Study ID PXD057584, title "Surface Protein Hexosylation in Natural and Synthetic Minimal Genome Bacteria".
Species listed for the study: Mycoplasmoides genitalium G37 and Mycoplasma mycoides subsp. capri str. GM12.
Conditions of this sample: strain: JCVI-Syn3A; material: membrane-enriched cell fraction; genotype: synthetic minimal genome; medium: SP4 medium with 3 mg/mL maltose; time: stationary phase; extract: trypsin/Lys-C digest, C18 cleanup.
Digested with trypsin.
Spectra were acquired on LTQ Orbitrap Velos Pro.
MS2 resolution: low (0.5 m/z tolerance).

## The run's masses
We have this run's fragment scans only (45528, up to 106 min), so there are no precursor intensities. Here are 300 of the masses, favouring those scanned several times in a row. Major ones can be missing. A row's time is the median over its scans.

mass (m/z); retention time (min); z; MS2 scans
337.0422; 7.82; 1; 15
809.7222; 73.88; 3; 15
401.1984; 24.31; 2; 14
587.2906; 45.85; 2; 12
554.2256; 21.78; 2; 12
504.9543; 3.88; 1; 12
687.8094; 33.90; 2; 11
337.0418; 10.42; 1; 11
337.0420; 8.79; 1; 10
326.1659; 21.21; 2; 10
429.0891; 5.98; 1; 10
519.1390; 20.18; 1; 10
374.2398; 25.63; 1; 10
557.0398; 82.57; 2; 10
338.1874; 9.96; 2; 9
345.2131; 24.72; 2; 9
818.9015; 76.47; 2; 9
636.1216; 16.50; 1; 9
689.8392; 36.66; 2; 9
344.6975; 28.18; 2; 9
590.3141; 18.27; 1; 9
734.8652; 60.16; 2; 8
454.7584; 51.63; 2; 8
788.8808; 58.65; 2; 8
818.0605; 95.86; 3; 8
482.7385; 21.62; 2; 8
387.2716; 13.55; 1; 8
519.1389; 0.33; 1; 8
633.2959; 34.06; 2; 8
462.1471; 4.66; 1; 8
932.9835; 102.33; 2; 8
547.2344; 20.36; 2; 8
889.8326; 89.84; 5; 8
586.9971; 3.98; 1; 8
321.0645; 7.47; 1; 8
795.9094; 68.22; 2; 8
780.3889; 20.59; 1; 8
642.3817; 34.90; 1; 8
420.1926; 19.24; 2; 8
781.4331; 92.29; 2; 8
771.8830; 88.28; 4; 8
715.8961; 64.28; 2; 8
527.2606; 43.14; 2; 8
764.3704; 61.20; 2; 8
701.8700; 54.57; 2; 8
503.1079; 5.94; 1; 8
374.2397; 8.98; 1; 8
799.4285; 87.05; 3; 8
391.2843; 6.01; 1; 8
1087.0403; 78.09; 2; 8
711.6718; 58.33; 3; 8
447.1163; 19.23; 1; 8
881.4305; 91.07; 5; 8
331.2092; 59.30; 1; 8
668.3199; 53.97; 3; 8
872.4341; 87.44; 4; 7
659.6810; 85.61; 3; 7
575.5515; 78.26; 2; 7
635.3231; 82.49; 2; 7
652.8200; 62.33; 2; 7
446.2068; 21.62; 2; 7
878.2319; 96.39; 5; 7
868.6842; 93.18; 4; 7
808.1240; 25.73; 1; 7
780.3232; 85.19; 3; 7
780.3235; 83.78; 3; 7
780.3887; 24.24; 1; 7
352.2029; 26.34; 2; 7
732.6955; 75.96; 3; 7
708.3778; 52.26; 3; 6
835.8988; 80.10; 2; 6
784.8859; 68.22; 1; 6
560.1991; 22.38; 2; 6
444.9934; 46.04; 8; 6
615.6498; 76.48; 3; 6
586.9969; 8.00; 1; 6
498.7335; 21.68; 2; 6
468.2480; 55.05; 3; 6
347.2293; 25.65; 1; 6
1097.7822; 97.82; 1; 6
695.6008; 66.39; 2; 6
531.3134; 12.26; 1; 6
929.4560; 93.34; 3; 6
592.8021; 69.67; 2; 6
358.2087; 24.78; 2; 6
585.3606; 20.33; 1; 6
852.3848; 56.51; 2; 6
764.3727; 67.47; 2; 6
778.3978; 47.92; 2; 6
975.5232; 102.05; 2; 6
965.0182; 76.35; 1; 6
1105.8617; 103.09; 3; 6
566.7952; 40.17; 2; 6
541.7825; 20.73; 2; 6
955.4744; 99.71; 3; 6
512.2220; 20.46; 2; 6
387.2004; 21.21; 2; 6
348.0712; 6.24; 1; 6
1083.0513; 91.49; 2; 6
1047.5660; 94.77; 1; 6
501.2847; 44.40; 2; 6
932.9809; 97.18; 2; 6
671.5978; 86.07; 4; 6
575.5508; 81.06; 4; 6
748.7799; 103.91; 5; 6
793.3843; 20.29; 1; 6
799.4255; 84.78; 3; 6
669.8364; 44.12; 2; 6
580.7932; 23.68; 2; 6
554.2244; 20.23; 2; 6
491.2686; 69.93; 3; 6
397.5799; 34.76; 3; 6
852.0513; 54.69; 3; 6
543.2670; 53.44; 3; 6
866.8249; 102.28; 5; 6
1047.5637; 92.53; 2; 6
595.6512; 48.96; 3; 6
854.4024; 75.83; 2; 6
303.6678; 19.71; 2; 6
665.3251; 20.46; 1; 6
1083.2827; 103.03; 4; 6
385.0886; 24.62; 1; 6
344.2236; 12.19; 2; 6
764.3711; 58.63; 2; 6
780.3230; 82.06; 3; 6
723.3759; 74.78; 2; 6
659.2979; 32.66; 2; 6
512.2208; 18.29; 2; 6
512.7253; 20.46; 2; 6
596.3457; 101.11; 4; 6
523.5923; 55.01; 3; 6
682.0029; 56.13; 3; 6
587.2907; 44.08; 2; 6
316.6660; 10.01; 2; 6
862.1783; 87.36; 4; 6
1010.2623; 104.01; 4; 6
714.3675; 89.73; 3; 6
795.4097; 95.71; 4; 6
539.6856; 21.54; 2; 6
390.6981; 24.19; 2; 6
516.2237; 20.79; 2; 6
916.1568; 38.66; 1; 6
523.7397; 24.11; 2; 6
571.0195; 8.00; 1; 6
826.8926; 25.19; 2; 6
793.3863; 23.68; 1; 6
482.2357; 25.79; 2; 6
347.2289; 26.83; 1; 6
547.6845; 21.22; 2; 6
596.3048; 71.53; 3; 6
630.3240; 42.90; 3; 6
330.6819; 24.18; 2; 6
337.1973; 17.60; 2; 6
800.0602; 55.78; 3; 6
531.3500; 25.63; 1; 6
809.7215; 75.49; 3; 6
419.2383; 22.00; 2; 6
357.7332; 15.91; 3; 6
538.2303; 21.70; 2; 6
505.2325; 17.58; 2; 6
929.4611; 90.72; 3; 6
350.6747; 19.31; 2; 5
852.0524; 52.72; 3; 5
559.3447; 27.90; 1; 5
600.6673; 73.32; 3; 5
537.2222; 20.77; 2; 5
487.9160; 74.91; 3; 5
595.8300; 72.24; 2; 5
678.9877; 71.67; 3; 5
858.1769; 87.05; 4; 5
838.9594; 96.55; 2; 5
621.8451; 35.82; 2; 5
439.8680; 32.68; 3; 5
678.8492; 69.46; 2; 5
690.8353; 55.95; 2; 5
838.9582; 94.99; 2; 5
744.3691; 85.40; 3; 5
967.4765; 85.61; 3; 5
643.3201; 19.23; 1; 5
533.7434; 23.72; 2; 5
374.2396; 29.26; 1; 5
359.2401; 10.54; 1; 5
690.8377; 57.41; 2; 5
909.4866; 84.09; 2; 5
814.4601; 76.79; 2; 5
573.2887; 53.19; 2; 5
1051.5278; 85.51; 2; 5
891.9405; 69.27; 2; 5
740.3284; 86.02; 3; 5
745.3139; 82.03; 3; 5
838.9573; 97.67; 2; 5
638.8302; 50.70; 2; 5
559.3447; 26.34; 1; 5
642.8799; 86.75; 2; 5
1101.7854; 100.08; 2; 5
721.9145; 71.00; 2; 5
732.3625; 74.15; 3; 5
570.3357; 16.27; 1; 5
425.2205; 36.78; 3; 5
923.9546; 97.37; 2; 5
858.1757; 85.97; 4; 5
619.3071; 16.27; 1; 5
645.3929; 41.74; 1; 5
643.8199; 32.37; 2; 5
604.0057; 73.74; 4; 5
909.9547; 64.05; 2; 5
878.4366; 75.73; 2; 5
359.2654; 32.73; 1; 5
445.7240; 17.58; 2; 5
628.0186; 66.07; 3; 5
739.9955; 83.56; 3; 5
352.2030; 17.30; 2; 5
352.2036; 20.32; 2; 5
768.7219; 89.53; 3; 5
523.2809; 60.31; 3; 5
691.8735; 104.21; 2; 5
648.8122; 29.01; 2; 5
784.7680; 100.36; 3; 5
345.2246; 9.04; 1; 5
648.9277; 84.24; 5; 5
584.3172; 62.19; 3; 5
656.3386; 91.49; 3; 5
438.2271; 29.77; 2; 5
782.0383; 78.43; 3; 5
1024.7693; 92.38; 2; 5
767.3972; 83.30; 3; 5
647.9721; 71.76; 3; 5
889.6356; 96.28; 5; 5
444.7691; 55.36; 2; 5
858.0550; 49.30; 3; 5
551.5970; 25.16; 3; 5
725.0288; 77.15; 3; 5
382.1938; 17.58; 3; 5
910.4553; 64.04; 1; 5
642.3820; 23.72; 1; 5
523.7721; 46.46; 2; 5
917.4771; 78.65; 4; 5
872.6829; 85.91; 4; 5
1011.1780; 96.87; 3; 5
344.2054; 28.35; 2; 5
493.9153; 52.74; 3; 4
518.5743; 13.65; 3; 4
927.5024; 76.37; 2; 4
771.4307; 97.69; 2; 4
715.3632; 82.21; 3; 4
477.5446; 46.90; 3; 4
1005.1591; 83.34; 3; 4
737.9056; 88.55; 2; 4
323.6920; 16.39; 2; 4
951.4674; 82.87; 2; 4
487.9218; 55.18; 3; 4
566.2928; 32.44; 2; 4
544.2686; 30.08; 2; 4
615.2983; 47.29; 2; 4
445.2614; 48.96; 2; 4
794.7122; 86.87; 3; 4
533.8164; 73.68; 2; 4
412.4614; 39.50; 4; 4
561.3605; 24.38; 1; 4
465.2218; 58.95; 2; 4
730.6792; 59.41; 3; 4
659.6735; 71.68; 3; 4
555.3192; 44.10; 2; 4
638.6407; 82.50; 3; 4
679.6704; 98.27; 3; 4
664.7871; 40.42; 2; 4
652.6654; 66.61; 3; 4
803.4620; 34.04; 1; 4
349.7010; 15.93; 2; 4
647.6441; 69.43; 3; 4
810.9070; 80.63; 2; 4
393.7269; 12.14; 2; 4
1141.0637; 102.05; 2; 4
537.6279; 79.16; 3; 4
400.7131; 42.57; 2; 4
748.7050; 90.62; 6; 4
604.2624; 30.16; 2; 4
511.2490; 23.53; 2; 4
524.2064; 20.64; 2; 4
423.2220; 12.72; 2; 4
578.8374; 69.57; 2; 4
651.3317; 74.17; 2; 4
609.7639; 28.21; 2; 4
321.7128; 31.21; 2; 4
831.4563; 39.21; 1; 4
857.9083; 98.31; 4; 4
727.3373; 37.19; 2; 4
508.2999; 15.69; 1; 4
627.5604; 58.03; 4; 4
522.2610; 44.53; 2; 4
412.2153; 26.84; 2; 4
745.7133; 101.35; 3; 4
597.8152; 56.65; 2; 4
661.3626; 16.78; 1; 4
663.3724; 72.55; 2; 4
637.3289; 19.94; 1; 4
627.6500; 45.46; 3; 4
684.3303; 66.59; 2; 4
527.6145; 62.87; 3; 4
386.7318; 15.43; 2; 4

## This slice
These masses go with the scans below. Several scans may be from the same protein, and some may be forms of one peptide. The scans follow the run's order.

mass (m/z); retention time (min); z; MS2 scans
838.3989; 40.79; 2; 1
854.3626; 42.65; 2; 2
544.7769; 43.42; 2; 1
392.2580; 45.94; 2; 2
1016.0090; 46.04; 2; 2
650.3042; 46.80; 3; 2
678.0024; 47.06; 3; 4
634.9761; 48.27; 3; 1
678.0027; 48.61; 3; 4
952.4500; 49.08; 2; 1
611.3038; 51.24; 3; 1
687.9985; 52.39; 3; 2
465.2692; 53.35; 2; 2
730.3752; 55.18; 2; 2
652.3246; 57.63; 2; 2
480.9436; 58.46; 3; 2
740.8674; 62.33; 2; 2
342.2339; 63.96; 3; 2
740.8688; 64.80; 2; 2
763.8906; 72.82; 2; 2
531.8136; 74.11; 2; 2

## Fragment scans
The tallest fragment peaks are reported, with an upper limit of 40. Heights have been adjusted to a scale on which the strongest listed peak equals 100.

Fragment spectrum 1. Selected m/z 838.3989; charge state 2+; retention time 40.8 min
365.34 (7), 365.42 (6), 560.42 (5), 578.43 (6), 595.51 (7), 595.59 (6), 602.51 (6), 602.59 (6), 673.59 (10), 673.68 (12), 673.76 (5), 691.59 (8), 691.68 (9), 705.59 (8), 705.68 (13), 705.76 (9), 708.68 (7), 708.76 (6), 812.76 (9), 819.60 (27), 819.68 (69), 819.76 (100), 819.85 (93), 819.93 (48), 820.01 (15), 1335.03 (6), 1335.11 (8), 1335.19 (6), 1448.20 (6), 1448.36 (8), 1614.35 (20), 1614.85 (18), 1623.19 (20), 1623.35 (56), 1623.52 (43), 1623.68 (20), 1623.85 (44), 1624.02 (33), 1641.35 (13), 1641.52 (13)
Best candidate: NNLNNNSTVDSEINK (confidence 55%)
Labelled peaks: 705.68 [y6], 1335.11 [y12], 1448.20 [y13]

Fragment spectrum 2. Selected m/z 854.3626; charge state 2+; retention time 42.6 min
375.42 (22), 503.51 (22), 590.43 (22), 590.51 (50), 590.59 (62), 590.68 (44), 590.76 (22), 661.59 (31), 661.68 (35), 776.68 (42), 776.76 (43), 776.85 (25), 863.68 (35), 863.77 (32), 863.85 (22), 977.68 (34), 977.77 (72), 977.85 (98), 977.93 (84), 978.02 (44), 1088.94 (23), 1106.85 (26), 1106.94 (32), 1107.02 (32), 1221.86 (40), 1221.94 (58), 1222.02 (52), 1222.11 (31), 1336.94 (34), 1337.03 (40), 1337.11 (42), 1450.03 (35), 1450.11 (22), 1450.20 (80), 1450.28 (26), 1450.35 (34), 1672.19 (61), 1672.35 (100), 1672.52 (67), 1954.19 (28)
Best candidate: EELDDENSDASQLDK (confidence 99%)
Labelled peaks: 375.42 [y3], 503.51 [y4], 590.59 [y5], 661.68 [y6], 776.76 [y7], 863.68 [y8], 977.85 [y9], 1088.94 [y10-H2O], 1106.94 [y10], 1221.94 [y11], 1337.03 [y12], 1450.03 [y13]

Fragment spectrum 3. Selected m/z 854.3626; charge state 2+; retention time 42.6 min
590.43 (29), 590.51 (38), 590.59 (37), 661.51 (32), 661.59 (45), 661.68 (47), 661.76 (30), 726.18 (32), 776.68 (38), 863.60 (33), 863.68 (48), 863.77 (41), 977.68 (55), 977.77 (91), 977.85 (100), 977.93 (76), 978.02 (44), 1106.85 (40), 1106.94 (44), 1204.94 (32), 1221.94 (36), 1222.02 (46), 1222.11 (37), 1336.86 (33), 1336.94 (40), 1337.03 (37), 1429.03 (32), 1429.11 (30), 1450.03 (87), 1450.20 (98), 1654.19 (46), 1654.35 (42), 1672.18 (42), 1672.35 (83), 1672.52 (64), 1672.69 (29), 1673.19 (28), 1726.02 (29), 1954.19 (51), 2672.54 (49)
The same precursor as scan 2 and at about the same time. Shared peaks include that scan's y6, y7, y8, y9, y10, y11, y12 and y13.
Best candidate: EELDDENSDASQLDK (confidence 99%)
Labelled peaks: 590.51 [y5], 661.68 [y6], 776.68 [y7], 863.68 [y8], 977.85 [y9], 1106.94 [y10], 1221.94 [y11], 1336.94 [y12], 1450.03 [y13]

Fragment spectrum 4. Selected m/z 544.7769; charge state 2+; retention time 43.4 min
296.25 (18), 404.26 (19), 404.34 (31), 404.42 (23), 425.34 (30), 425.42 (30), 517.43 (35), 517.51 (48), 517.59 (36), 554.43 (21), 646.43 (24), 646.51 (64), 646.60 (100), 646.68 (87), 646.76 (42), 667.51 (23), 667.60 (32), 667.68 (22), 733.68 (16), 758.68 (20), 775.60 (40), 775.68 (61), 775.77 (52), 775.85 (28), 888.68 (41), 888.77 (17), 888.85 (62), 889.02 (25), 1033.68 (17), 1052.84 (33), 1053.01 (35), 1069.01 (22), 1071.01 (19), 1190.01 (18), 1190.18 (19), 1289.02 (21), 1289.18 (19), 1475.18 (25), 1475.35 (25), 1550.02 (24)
Best candidate: EALEELQEK (confidence 99%)
Labelled peaks: 296.25 [b3-H2O], 404.34 [y3], 425.34 [b4-H2O], 517.51 [y4], 554.43 [b5-H2O], 646.60 [y5], 667.60 [b6-H2O], 758.68 [y6-NH3], 775.68 [y6], 888.85 [y7]

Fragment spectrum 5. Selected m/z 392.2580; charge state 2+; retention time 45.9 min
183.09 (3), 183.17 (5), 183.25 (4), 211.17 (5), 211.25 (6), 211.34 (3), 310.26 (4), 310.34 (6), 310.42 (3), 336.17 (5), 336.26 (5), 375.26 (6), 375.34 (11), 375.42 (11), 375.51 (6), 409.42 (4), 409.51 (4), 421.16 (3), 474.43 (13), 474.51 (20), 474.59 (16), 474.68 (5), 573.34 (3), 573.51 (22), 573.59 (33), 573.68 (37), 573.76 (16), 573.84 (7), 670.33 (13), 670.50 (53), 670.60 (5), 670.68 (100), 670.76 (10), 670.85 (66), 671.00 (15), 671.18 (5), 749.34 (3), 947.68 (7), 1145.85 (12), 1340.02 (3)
Best candidate: LPVVVTR (confidence 90%)
Labelled peaks: 183.17 [a2], 211.25 [b2], 310.34 [b3], 336.17 [y6++], 375.34 [y3], 409.42 [b4], 474.51 [y4], 573.68 [y5], 670.68 [y6]

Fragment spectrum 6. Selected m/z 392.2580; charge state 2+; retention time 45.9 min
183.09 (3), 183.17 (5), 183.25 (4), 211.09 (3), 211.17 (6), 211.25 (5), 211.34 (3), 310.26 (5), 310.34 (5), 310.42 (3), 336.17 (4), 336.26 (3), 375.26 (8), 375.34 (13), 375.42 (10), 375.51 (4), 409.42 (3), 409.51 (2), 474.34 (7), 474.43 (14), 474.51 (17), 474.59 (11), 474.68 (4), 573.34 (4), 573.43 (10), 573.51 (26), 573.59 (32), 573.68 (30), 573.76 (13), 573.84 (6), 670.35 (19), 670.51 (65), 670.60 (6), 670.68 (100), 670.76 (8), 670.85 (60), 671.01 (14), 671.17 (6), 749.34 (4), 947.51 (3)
The same precursor as scan 5 and at about the same time. The peaks in common include scan 5's b2, b3, b4, y3, y4, y5 and y6.
Best candidate: LPVVVTR (confidence 90%)
Labelled peaks: 183.17 [a2], 211.17 [b2], 310.34 [b3], 375.34 [y3], 409.42 [b4], 474.51 [y4], 573.59 [y5], 670.68 [y6]

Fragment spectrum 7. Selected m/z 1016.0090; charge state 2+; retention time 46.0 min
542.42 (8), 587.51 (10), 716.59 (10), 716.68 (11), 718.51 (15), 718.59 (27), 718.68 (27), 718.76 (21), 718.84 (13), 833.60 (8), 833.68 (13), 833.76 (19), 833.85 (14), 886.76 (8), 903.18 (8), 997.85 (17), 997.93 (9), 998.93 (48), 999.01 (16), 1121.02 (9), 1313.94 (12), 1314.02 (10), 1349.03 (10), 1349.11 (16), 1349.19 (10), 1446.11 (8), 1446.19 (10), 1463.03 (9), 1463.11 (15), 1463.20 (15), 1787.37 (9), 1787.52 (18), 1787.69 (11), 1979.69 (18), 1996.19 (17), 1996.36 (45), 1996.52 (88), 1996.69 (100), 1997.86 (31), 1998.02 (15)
Best candidate: LNNNLNNNSTVDSEINKK (confidence 90%)
Labelled peaks: 718.68 [y6], 833.76 [y7], 998.93 [b9], 1121.02 [y10], 1313.94 [b12], 1349.11 [y12], 1446.11 [y13-NH3], 1463.11 [y13]

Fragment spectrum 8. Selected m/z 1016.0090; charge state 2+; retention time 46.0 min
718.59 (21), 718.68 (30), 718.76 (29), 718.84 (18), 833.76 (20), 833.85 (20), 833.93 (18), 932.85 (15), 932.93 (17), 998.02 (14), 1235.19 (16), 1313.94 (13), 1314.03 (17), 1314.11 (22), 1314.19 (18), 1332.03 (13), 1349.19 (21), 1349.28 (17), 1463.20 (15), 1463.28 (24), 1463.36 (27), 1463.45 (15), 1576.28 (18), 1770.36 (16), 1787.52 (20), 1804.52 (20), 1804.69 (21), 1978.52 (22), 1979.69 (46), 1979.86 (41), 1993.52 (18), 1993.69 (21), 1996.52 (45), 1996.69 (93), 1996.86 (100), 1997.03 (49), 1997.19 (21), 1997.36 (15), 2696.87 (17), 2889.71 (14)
The same precursor as scan 7 and at about the same time. Recurring here: that scan's b12, y6, y7 and y13.
Best candidate: LNNNLNNNSTVDSEINKK (confidence 90%)
Labelled peaks: 718.68 [y6], 833.76 [y7], 932.93 [y8], 1314.03 [b12], 1332.03 [y12-NH3], 1463.20 [y13], 1576.28 [y14]

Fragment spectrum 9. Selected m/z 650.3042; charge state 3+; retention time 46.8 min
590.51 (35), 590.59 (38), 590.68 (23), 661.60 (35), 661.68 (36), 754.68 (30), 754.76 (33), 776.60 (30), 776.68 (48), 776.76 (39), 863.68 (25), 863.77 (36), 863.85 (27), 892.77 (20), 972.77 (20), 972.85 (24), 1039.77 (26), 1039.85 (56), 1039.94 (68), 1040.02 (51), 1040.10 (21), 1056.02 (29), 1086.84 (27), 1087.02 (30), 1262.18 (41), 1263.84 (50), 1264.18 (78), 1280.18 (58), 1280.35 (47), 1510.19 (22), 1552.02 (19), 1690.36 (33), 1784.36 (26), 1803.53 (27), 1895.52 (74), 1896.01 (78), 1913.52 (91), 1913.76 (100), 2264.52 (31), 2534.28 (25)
Compared with scan 2, the neutral mass is about 241.18 Da heavier. Recurring here: scan 2's y5, y6, y7 and y8.
Best candidate: IKEELDDENSDASQLDK (confidence 85%)
Labelled peaks: 590.59 [y5], 661.68 [y6], 776.68 [y7], 863.77 [y8], 972.85 [b8], 1086.84 [b9]

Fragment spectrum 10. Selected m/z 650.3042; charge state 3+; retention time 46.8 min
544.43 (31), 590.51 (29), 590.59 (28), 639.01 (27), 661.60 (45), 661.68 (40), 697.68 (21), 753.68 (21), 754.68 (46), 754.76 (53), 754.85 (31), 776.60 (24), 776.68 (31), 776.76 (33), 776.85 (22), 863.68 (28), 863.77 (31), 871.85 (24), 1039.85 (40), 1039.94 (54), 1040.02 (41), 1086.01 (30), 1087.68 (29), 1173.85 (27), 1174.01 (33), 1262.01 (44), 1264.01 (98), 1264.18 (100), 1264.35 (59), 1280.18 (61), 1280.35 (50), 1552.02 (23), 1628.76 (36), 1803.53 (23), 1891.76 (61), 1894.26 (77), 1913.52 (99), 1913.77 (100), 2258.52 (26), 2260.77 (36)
The same precursor as scan 9 and at about the same time. The peaks in common include that scan's y5, y6, y7 and y8.
Best candidate: IKEELDDENSDASQLDK (confidence 65%)
Labelled peaks: 590.51 [y5], 661.60 [y6], 776.76 [y7], 863.77 [y8], 1174.01 [b10]

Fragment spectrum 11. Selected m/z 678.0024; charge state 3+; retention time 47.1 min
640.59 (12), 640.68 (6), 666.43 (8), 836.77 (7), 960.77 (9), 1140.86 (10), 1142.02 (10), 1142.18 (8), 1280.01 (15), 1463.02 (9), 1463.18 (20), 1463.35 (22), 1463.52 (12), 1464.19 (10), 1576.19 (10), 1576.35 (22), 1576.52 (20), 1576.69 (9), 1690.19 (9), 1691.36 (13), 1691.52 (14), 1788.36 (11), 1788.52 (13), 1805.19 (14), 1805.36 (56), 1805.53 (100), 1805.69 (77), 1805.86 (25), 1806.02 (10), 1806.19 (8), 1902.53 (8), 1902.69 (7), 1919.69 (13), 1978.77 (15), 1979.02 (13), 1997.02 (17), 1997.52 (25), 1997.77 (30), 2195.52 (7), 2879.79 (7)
Best candidate: LNNNLNNNSTVDSEIN(+0.98)KK (confidence 10%); alternatively LNNNLNNN(+0.98)STVDSEINKK (confidence 5%); alternatively LNNNLNN(+0.98)NSTVDSEINKK (confidence 5%); alternatively LNNNLN(+0.98)NNSTVDSEINKK (confidence 5%)
Same sequence; the site is what is uncertain.
Labelled peaks for the first candidate: 640.59 [y17+++], 836.77 [y15-H2O++], 1463.35 [y13], 1576.35 [y14]

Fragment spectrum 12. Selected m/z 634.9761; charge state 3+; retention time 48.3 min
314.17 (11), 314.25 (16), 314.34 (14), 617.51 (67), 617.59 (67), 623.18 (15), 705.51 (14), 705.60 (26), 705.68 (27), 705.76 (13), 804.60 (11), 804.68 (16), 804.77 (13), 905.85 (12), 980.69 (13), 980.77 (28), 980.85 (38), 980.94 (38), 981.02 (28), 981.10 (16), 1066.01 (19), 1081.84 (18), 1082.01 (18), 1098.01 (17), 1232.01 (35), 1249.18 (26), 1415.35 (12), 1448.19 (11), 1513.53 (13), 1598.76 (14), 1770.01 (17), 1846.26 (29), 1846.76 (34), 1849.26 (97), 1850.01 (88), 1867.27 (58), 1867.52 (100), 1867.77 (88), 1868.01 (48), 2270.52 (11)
Relative to scan 8, the neutral mass is about 128.10 Da lighter. Shifted by that mass: that scan's y7 to 705.68 (y6 here), y8 to 804.68 (y7 here), y14 to 1448.19 (y13 here).
Best candidate: LNNNLNNNSTVDSEINK (confidence 90%)
Labelled peaks: 314.25 [a3], 705.68 [y6], 804.68 [y7], 905.85 [y8], 980.77 [b9-H2O], 1081.84 [b10-H2O], 1448.19 [y13]

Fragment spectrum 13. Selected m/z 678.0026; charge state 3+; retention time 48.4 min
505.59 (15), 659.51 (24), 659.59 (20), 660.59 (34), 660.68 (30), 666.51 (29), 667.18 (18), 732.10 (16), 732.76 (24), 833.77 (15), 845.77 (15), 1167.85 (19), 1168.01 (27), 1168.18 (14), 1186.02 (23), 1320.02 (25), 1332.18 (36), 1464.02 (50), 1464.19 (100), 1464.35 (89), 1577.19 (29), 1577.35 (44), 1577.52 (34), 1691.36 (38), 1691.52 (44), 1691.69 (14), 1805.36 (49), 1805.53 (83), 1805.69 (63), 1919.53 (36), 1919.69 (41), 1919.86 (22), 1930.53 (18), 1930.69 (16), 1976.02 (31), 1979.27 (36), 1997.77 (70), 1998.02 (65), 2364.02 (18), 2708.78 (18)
Best candidate: LNNNLN(+0.98)NNSTVDSEINKK (confidence 10%); alternatively LN(+0.98)NNLNNNSTVDSEINKK (confidence 10%); alternatively LNNN(+0.98)LNNNSTVDSEINKK (confidence 10%); alternatively LNNNLNN(+0.98)NSTVDSEINKK (confidence 10%)
Same sequence; the site is what is uncertain.
Labelled peaks for the first candidate: 732.76 [y13++], 833.77 [y7], 1464.19 [y13], 1577.19 [y14], 1805.36 [y16]

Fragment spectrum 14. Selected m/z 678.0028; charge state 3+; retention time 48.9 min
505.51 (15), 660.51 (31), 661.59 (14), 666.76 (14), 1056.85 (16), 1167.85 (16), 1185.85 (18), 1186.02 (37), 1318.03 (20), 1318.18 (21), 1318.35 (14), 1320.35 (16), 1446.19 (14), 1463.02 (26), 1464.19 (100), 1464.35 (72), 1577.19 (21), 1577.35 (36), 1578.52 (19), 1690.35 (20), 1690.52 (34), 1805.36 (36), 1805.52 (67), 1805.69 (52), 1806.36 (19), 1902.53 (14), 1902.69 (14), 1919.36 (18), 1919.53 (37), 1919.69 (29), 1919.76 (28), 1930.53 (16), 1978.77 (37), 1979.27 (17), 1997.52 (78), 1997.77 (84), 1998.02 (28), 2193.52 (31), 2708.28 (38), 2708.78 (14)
Best candidate: LN(+0.98)NNLNNNSTVDSEINKK (confidence 10%); alternatively LNNNLNNNSTVDSEIN(+0.98)KK (confidence 5%); alternatively LNNNLNNN(+0.98)STVDSEINKK (confidence 5%); alternatively LNNNLNN(+0.98)NSTVDSEINKK (confidence 5%)
Same sequence; the site is what is uncertain.
Labelled peaks for the first candidate: nothing assigned

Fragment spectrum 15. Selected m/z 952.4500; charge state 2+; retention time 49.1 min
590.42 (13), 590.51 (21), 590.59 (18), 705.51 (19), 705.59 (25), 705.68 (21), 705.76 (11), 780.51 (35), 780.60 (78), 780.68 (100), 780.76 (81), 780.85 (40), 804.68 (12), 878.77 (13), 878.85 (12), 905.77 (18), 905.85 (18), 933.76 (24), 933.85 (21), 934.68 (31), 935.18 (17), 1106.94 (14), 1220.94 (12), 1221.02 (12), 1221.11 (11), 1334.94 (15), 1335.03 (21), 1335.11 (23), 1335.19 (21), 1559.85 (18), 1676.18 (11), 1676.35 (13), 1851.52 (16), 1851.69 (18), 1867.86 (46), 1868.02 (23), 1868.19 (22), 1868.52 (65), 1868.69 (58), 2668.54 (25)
Best candidate: LN(+0.98)NNLNNNSTVDSEINK (confidence 20%); alternatively LNNN(+0.98)LNNNSTVDSEINK (confidence 20%); alternatively LNN(+0.98)NLNNNSTVDSEINK (confidence 15%); alternatively LNNNLNN(+0.98)NSTVDSEINK (confidence 10%)
Same sequence; the site is what is uncertain.
Labelled peaks for the first candidate: 590.51 [y5], 705.59 [y6], 780.68 [b7-H2O], 804.68 [y7], 905.77 [y8], 1106.94 [y10], 1220.94 [y11], 1335.11 [y12], 1676.18 [y15]

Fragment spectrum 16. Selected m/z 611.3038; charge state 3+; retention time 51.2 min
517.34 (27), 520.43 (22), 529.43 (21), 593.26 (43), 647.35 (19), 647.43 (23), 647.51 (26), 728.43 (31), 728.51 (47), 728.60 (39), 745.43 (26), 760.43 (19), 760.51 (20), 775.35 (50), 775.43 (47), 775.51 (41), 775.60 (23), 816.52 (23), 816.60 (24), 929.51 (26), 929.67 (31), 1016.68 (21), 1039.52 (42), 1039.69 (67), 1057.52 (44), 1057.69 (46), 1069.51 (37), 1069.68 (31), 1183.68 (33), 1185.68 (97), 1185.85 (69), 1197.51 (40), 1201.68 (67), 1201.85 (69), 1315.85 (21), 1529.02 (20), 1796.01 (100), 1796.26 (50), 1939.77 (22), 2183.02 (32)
Best candidate: RIETM(+15.99)QPGSAEVNVER (confidence 90%)
Labelled peaks: 517.34 [y4], 520.43 [y10-H2O++], 529.43 [y10++], 593.26 [y11++], 647.51 [b5], 745.43 [y6], 775.35 [b6], 816.60 [y7], 929.67 [b8], 1016.68 [b9], 1057.69 [y10], 1185.68 [y11], 1315.85 [b12], 1529.02 [b14]

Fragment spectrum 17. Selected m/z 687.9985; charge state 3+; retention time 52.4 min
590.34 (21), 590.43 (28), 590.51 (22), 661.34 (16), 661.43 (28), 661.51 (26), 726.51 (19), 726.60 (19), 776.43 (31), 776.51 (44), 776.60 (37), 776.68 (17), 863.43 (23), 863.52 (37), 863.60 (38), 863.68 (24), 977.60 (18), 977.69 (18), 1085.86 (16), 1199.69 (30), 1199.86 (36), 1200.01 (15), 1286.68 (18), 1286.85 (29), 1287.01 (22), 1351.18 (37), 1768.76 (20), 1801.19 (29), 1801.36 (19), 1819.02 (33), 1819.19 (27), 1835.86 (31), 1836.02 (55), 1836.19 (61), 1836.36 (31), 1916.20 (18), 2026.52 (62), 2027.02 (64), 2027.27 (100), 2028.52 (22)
Against scan 9, the neutral mass is about 113.08 Da heavier. The peaks in common include that scan's y5, y6, y7 and y8. Moved by the same mass: that scan's b8 to 1085.86 (b9 here), b9 to 1199.86 (b10 here).
Best candidate: IIKEELDDENSDASQLDK (confidence 99%)
Labelled peaks: 590.43 [y5], 661.43 [y6], 726.51 [b6], 776.51 [y7], 863.60 [y8], 977.69 [y9], 1085.86 [b9], 1199.86 [b10], 1286.85 [b11], 1801.19 [b16], 1836.19 [y16], 1916.20 [b17]

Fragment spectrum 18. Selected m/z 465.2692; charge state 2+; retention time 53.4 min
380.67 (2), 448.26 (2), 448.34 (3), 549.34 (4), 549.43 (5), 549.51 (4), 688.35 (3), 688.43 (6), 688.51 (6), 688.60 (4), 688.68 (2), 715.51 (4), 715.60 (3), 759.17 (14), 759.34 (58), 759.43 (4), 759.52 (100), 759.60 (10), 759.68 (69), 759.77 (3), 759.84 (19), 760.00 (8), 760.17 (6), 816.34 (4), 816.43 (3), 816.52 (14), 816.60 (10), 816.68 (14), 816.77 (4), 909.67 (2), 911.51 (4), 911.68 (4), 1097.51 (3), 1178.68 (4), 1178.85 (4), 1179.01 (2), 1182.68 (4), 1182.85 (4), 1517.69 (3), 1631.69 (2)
Best candidate: VDQLVDLK (confidence 35%)
Labelled peaks: 715.51 [y6]

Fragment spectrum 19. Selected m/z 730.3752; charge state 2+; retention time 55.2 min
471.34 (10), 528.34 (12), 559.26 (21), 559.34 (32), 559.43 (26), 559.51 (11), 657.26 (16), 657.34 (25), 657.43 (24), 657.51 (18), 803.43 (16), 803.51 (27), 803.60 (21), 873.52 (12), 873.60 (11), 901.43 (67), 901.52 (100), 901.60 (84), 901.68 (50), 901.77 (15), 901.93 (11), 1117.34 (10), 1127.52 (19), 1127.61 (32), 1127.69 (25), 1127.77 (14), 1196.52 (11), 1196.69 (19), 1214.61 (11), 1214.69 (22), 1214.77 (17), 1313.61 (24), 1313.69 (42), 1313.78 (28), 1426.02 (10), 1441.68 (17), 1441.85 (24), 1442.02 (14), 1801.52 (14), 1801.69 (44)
Best candidate: RLEEEPFPESVK (confidence 99%)
Labelled peaks: 528.34 [b4], 559.34 [y5], 657.34 [b5], 803.51 [y7], 873.52 [a7], 901.52 [b7], 1127.61 [b9], 1196.69 [b10-H2O], 1214.69 [b10], 1313.69 [b11]

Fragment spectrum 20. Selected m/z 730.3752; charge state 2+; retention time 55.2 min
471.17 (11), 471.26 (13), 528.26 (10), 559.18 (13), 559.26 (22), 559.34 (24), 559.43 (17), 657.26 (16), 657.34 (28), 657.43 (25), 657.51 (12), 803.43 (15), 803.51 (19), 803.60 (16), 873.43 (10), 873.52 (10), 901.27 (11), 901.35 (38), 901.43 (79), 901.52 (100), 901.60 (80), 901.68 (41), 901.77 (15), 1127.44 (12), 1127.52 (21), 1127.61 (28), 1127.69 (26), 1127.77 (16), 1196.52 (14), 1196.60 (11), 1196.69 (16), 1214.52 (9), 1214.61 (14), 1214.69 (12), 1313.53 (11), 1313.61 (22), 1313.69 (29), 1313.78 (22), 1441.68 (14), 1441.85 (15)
Same precursor as scan 19 and at about the same time. The peaks in common include scan 19's b4, b5, b7, b9, b10, b11, y5 and y7.
Best candidate: RLEEEPFPESVK (confidence 99%)
Labelled peaks: 528.26 [b4], 559.34 [y5], 657.34 [b5], 803.51 [y7], 873.52 [a7], 901.52 [b7], 1127.61 [b9], 1196.69 [b10-H2O], 1214.61 [b10], 1313.69 [b11]

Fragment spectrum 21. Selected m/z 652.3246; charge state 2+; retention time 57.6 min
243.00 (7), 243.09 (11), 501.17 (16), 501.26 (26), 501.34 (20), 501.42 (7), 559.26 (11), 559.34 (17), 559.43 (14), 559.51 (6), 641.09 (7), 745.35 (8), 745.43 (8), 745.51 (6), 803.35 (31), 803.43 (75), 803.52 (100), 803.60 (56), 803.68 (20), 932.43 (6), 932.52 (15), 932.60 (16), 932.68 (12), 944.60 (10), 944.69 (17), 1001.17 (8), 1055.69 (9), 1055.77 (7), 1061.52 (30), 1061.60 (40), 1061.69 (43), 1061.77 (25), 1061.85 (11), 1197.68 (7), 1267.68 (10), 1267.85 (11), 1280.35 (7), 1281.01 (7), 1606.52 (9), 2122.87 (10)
Relative to scan 19, this peptide measures about 156.10 Da lighter. Recurring here: that scan's y5 and y7. Moved by the same mass: scan 19's b5 to 501.26 (b4 here), b7 to 745.43 (b6 here).
Best candidate: LEEEPFPESVK (confidence 90%)
Labelled peaks: 243.09 [b2], 501.26 [b4], 559.34 [y5], 745.43 [b6], 803.52 [y7], 932.60 [y8], 1061.69 [y9]

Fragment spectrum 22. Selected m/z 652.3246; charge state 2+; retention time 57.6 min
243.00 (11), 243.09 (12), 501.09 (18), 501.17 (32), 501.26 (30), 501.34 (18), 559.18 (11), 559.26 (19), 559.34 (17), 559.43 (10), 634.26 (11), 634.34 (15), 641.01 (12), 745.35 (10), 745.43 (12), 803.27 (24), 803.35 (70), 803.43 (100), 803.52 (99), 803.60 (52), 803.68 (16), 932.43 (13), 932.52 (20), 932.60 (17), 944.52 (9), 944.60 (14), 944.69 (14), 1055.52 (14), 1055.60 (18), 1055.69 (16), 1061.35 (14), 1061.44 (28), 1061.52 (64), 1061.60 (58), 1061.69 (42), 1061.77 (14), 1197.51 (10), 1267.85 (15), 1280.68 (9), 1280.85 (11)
Same precursor as scan 21 and at about the same time. Shared peaks include scan 21's b2, b4, b6, y5, y7, y8 and y9.
Best candidate: LEEEPFPESVK (confidence 90%)
Labelled peaks: 243.09 [b2], 501.17 [b4], 559.26 [y5], 745.43 [b6], 803.43 [y7], 932.52 [y8], 1061.52 [y9]

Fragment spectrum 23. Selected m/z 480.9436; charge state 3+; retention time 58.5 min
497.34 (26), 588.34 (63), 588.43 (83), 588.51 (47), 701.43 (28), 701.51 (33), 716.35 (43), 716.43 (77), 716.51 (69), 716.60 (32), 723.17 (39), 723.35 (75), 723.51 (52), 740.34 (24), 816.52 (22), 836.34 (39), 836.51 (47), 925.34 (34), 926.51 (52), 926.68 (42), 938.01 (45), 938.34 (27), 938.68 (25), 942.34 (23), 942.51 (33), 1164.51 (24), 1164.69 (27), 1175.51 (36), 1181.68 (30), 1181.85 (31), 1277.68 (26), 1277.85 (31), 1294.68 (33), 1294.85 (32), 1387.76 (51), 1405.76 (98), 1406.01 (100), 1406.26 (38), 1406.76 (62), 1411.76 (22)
Best candidate: KRPDQDLTNLIK (confidence 99%)
Labelled peaks: 497.34 [b4], 588.43 [y5], 701.51 [y6], 740.34 [b6], 816.52 [y7], 1164.69 [b10-NH3], 1181.85 [b10], 1277.68 [b11-NH3], 1294.68 [b11]

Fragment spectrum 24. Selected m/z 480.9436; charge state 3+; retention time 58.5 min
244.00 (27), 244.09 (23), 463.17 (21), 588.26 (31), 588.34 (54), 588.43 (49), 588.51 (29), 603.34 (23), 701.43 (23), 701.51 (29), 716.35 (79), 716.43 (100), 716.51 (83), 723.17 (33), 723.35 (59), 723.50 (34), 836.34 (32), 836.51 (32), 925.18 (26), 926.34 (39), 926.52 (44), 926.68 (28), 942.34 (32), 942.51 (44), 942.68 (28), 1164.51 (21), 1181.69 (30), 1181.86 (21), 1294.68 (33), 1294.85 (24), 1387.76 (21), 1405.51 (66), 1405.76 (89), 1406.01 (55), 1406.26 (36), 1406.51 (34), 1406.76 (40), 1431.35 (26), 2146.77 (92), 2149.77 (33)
Same precursor as scan 23 and at about the same time. The peaks in common include that scan's b10, b11, y5 and y6.
Best candidate: KRPDQDLTNLIK (confidence 90%)
Labelled peaks: 244.00 [y4++], 588.34 [y5], 701.51 [y6], 1164.51 [b10-NH3], 1181.69 [b10], 1294.68 [b11]

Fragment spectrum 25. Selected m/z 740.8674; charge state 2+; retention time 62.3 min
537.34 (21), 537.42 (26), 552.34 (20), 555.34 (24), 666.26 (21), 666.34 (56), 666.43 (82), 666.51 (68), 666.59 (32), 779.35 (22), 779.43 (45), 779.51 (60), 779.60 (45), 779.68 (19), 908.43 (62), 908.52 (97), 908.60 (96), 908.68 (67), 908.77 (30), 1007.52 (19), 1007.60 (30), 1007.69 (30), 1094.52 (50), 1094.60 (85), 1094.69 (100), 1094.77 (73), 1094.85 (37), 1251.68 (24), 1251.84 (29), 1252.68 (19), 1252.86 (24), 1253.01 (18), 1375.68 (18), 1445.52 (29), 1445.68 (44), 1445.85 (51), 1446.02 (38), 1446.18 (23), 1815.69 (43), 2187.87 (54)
Best candidate: DGTISVELNYNQK (confidence 90%)
Labelled peaks: 552.34 [y4], 555.34 [b6-H2O], 666.43 [y5], 779.51 [y6], 908.52 [y7], 1007.69 [y8], 1094.69 [y9]

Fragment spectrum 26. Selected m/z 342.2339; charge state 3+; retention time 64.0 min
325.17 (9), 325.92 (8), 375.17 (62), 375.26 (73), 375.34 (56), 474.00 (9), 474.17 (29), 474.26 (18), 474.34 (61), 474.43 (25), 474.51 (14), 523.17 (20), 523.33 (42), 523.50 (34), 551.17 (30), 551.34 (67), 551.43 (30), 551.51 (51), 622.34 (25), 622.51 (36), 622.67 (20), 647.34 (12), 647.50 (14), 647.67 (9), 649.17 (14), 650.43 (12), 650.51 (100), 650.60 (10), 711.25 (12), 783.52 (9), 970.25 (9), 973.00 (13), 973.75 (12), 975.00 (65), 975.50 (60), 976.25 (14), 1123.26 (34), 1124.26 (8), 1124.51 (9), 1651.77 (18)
Best candidate: IKLPVVVTR (confidence 40%)
Labelled peaks: 375.26 [y3], 474.34 [y4], 551.34 [b5], 650.51 [b6], 783.52 [y7]

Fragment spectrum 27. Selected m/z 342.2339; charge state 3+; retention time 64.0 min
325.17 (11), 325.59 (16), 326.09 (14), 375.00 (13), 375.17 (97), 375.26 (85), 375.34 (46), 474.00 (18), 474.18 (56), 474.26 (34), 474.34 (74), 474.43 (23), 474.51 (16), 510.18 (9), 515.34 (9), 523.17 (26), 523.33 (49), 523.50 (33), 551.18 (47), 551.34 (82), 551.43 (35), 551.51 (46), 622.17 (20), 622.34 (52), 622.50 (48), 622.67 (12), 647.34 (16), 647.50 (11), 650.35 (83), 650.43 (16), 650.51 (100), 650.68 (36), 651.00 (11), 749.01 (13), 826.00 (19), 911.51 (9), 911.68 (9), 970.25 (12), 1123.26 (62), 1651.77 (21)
Best candidate: IKLPVVVTR (confidence 45%)
Labelled peaks: 325.59 [b6++], 375.17 [y3], 474.34 [y4], 551.34 [b5], 650.51 [b6], 911.51 [y8]

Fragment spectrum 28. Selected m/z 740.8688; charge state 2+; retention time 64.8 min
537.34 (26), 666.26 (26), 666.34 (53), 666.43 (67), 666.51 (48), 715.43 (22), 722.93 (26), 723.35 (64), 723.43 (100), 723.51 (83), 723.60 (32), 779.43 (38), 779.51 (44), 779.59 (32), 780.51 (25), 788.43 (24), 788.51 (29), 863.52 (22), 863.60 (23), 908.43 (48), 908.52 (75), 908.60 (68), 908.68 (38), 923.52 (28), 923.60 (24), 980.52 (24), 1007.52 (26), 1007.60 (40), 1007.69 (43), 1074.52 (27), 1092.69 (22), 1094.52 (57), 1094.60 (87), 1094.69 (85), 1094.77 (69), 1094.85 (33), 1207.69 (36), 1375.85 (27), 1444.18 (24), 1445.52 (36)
The same precursor as scan 25, but 2 min later. Shared peaks include that scan's y5, y6, y7, y8 and y9.
Best candidate: DGTISVELNYNQK (confidence 90%)
Labelled peaks: 666.43 [y5], 779.51 [y6], 908.52 [y7], 1007.69 [y8], 1074.52 [b10-H2O], 1092.69 [b10], 1094.60 [y9], 1207.69 [y10]

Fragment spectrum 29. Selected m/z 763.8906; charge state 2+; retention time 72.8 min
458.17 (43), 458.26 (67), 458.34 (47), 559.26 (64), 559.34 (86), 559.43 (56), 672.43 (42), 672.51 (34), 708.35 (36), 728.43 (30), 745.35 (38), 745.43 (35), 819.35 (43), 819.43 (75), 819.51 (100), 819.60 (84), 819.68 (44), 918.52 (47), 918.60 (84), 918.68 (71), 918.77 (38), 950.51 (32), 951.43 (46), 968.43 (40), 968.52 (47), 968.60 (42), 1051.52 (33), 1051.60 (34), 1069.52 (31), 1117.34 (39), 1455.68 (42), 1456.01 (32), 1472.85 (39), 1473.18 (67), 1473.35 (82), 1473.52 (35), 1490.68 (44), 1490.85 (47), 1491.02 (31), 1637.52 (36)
Best candidate: YDNSEVFITPTIK (confidence 90%)
Labelled peaks: 458.26 [y4], 559.34 [y5], 672.43 [y6], 708.35 [b6], 819.51 [y7], 918.60 [y8], 968.52 [b8], 1051.52 [b9-H2O], 1069.52 [b9]

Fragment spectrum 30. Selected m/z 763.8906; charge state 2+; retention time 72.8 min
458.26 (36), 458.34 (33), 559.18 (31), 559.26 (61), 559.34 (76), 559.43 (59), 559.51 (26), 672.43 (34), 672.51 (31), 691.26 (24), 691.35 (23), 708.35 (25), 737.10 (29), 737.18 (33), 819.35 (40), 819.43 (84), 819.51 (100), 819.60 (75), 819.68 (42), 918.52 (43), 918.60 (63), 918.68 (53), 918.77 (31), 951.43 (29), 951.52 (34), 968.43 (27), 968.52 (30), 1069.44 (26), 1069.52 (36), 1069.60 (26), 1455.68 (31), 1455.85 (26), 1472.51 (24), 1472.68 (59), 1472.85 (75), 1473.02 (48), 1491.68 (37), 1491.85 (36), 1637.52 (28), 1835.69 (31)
Same precursor as scan 29 and at about the same time. Shared peaks include that scan's b6, b8, b9, y4, y5, y6, y7 and y8.
Best candidate: YDNSEVFITPTIK (confidence 90%)
Labelled peaks: 458.26 [y4], 559.34 [y5], 672.43 [y6], 691.26 [b6-NH3], 708.35 [b6], 819.51 [y7], 918.60 [y8], 951.43 [b8-NH3], 968.52 [b8], 1069.52 [b9]

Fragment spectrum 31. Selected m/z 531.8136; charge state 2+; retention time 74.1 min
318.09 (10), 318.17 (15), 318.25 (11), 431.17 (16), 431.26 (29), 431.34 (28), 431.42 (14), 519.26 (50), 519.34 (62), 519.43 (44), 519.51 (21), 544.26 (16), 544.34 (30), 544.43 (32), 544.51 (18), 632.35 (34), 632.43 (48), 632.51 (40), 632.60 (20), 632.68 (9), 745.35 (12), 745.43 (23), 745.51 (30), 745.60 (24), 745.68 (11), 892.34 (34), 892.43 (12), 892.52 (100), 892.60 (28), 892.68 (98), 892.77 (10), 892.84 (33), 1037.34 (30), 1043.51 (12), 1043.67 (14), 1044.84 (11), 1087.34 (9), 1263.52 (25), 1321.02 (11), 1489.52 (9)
Best candidate: GIFILPSTSK (confidence 90%)
Labelled peaks: 318.17 [b3], 431.26 [b4], 519.34 [y5], 544.43 [b5], 632.43 [y6], 745.51 [y7], 892.52 [y8]

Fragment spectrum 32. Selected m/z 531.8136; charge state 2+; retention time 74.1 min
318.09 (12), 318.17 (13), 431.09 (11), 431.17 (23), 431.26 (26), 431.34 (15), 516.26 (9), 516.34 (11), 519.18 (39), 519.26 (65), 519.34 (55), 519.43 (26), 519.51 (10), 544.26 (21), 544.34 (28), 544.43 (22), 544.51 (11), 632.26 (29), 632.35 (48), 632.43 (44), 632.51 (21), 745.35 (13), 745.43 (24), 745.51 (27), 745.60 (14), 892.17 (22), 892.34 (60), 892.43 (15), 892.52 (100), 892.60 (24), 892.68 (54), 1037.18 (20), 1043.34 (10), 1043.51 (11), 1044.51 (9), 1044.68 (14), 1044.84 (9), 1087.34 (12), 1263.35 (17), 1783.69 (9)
The same precursor as scan 31 and at about the same time. Recurring here: scan 31's b3, b4, b5, y5, y6, y7 and y8.
Best candidate: GIFILPSTSK (confidence 90%)
Labelled peaks: 318.17 [b3], 431.26 [b4], 516.34 [a5], 519.26 [y5], 544.34 [b5], 632.35 [y6], 745.51 [y7], 892.52 [y8]

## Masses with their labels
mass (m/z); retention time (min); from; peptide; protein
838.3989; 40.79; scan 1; NNLNNNSTVDSEINK (uncertain); lon, if the peptide is right
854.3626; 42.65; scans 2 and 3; EELDDENSDASQLDK; lon
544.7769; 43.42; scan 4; EALEELQEK; lon
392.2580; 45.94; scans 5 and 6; LPVVVTR; lon
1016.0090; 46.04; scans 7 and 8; LNNNLNNNSTVDSEINKK; lon
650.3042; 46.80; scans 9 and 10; IKEELDDENSDASQLDK; lon
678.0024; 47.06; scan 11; LNNNLNNNSTVDSEIN(+0.98)KK (only a guess); lon, if the peptide is right
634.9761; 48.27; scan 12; LNNNLNNNSTVDSEINK; lon
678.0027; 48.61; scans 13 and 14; LNNNLN(+0.98)NNSTVDSEINKK (only a guess); lon, if the peptide is right
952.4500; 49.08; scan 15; LN(+0.98)NNLNNNSTVDSEINK (only a guess); lon, if the peptide is right
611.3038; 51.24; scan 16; RIETM(+15.99)QPGSAEVNVER; lon
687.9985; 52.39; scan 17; IIKEELDDENSDASQLDK; lon
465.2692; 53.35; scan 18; VDQLVDLK (only a guess); nanE, if the peptide is right
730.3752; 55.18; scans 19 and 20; RLEEEPFPESVK; lon
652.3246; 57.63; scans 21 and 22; LEEEPFPESVK; lon
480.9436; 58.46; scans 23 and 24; KRPDQDLTNLIK; nanE
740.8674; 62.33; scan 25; DGTISVELNYNQK; lon
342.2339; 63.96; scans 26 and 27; IKLPVVVTR (only a guess); lon, if the peptide is right
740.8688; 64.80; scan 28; DGTISVELNYNQK; lon
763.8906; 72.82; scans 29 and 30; YDNSEVFITPTIK; nanE
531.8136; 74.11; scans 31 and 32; GIFILPSTSK; lon

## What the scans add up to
- Scans 2, 3, 4, 5, 6, 7, 8, 9, 12, 16, 17, 19, 20, 21, 22, 25, 28, 31 and 32: 12 peptides of Lon protease (lon, Q6MTF4, Mycoplasma mycoides). These scans cover residues 19-35, 94-106, 142-150, 219-236, 256-273, 277-288 and 297-312 of its 796 residues. Scans 1, 10, 11, 13, 14, 15, 26 and 27 may belong here too.
- Scans 23, 24, 29 and 30: 2 peptides of Putative N-acetylmannosamine-6-phosphate 2-epimerase (nanE, Q6MT55, Mycoplasma mycoides). These scans cover residues 71-83 and 104-115 of its 226 residues. Scan 18 may belong here too.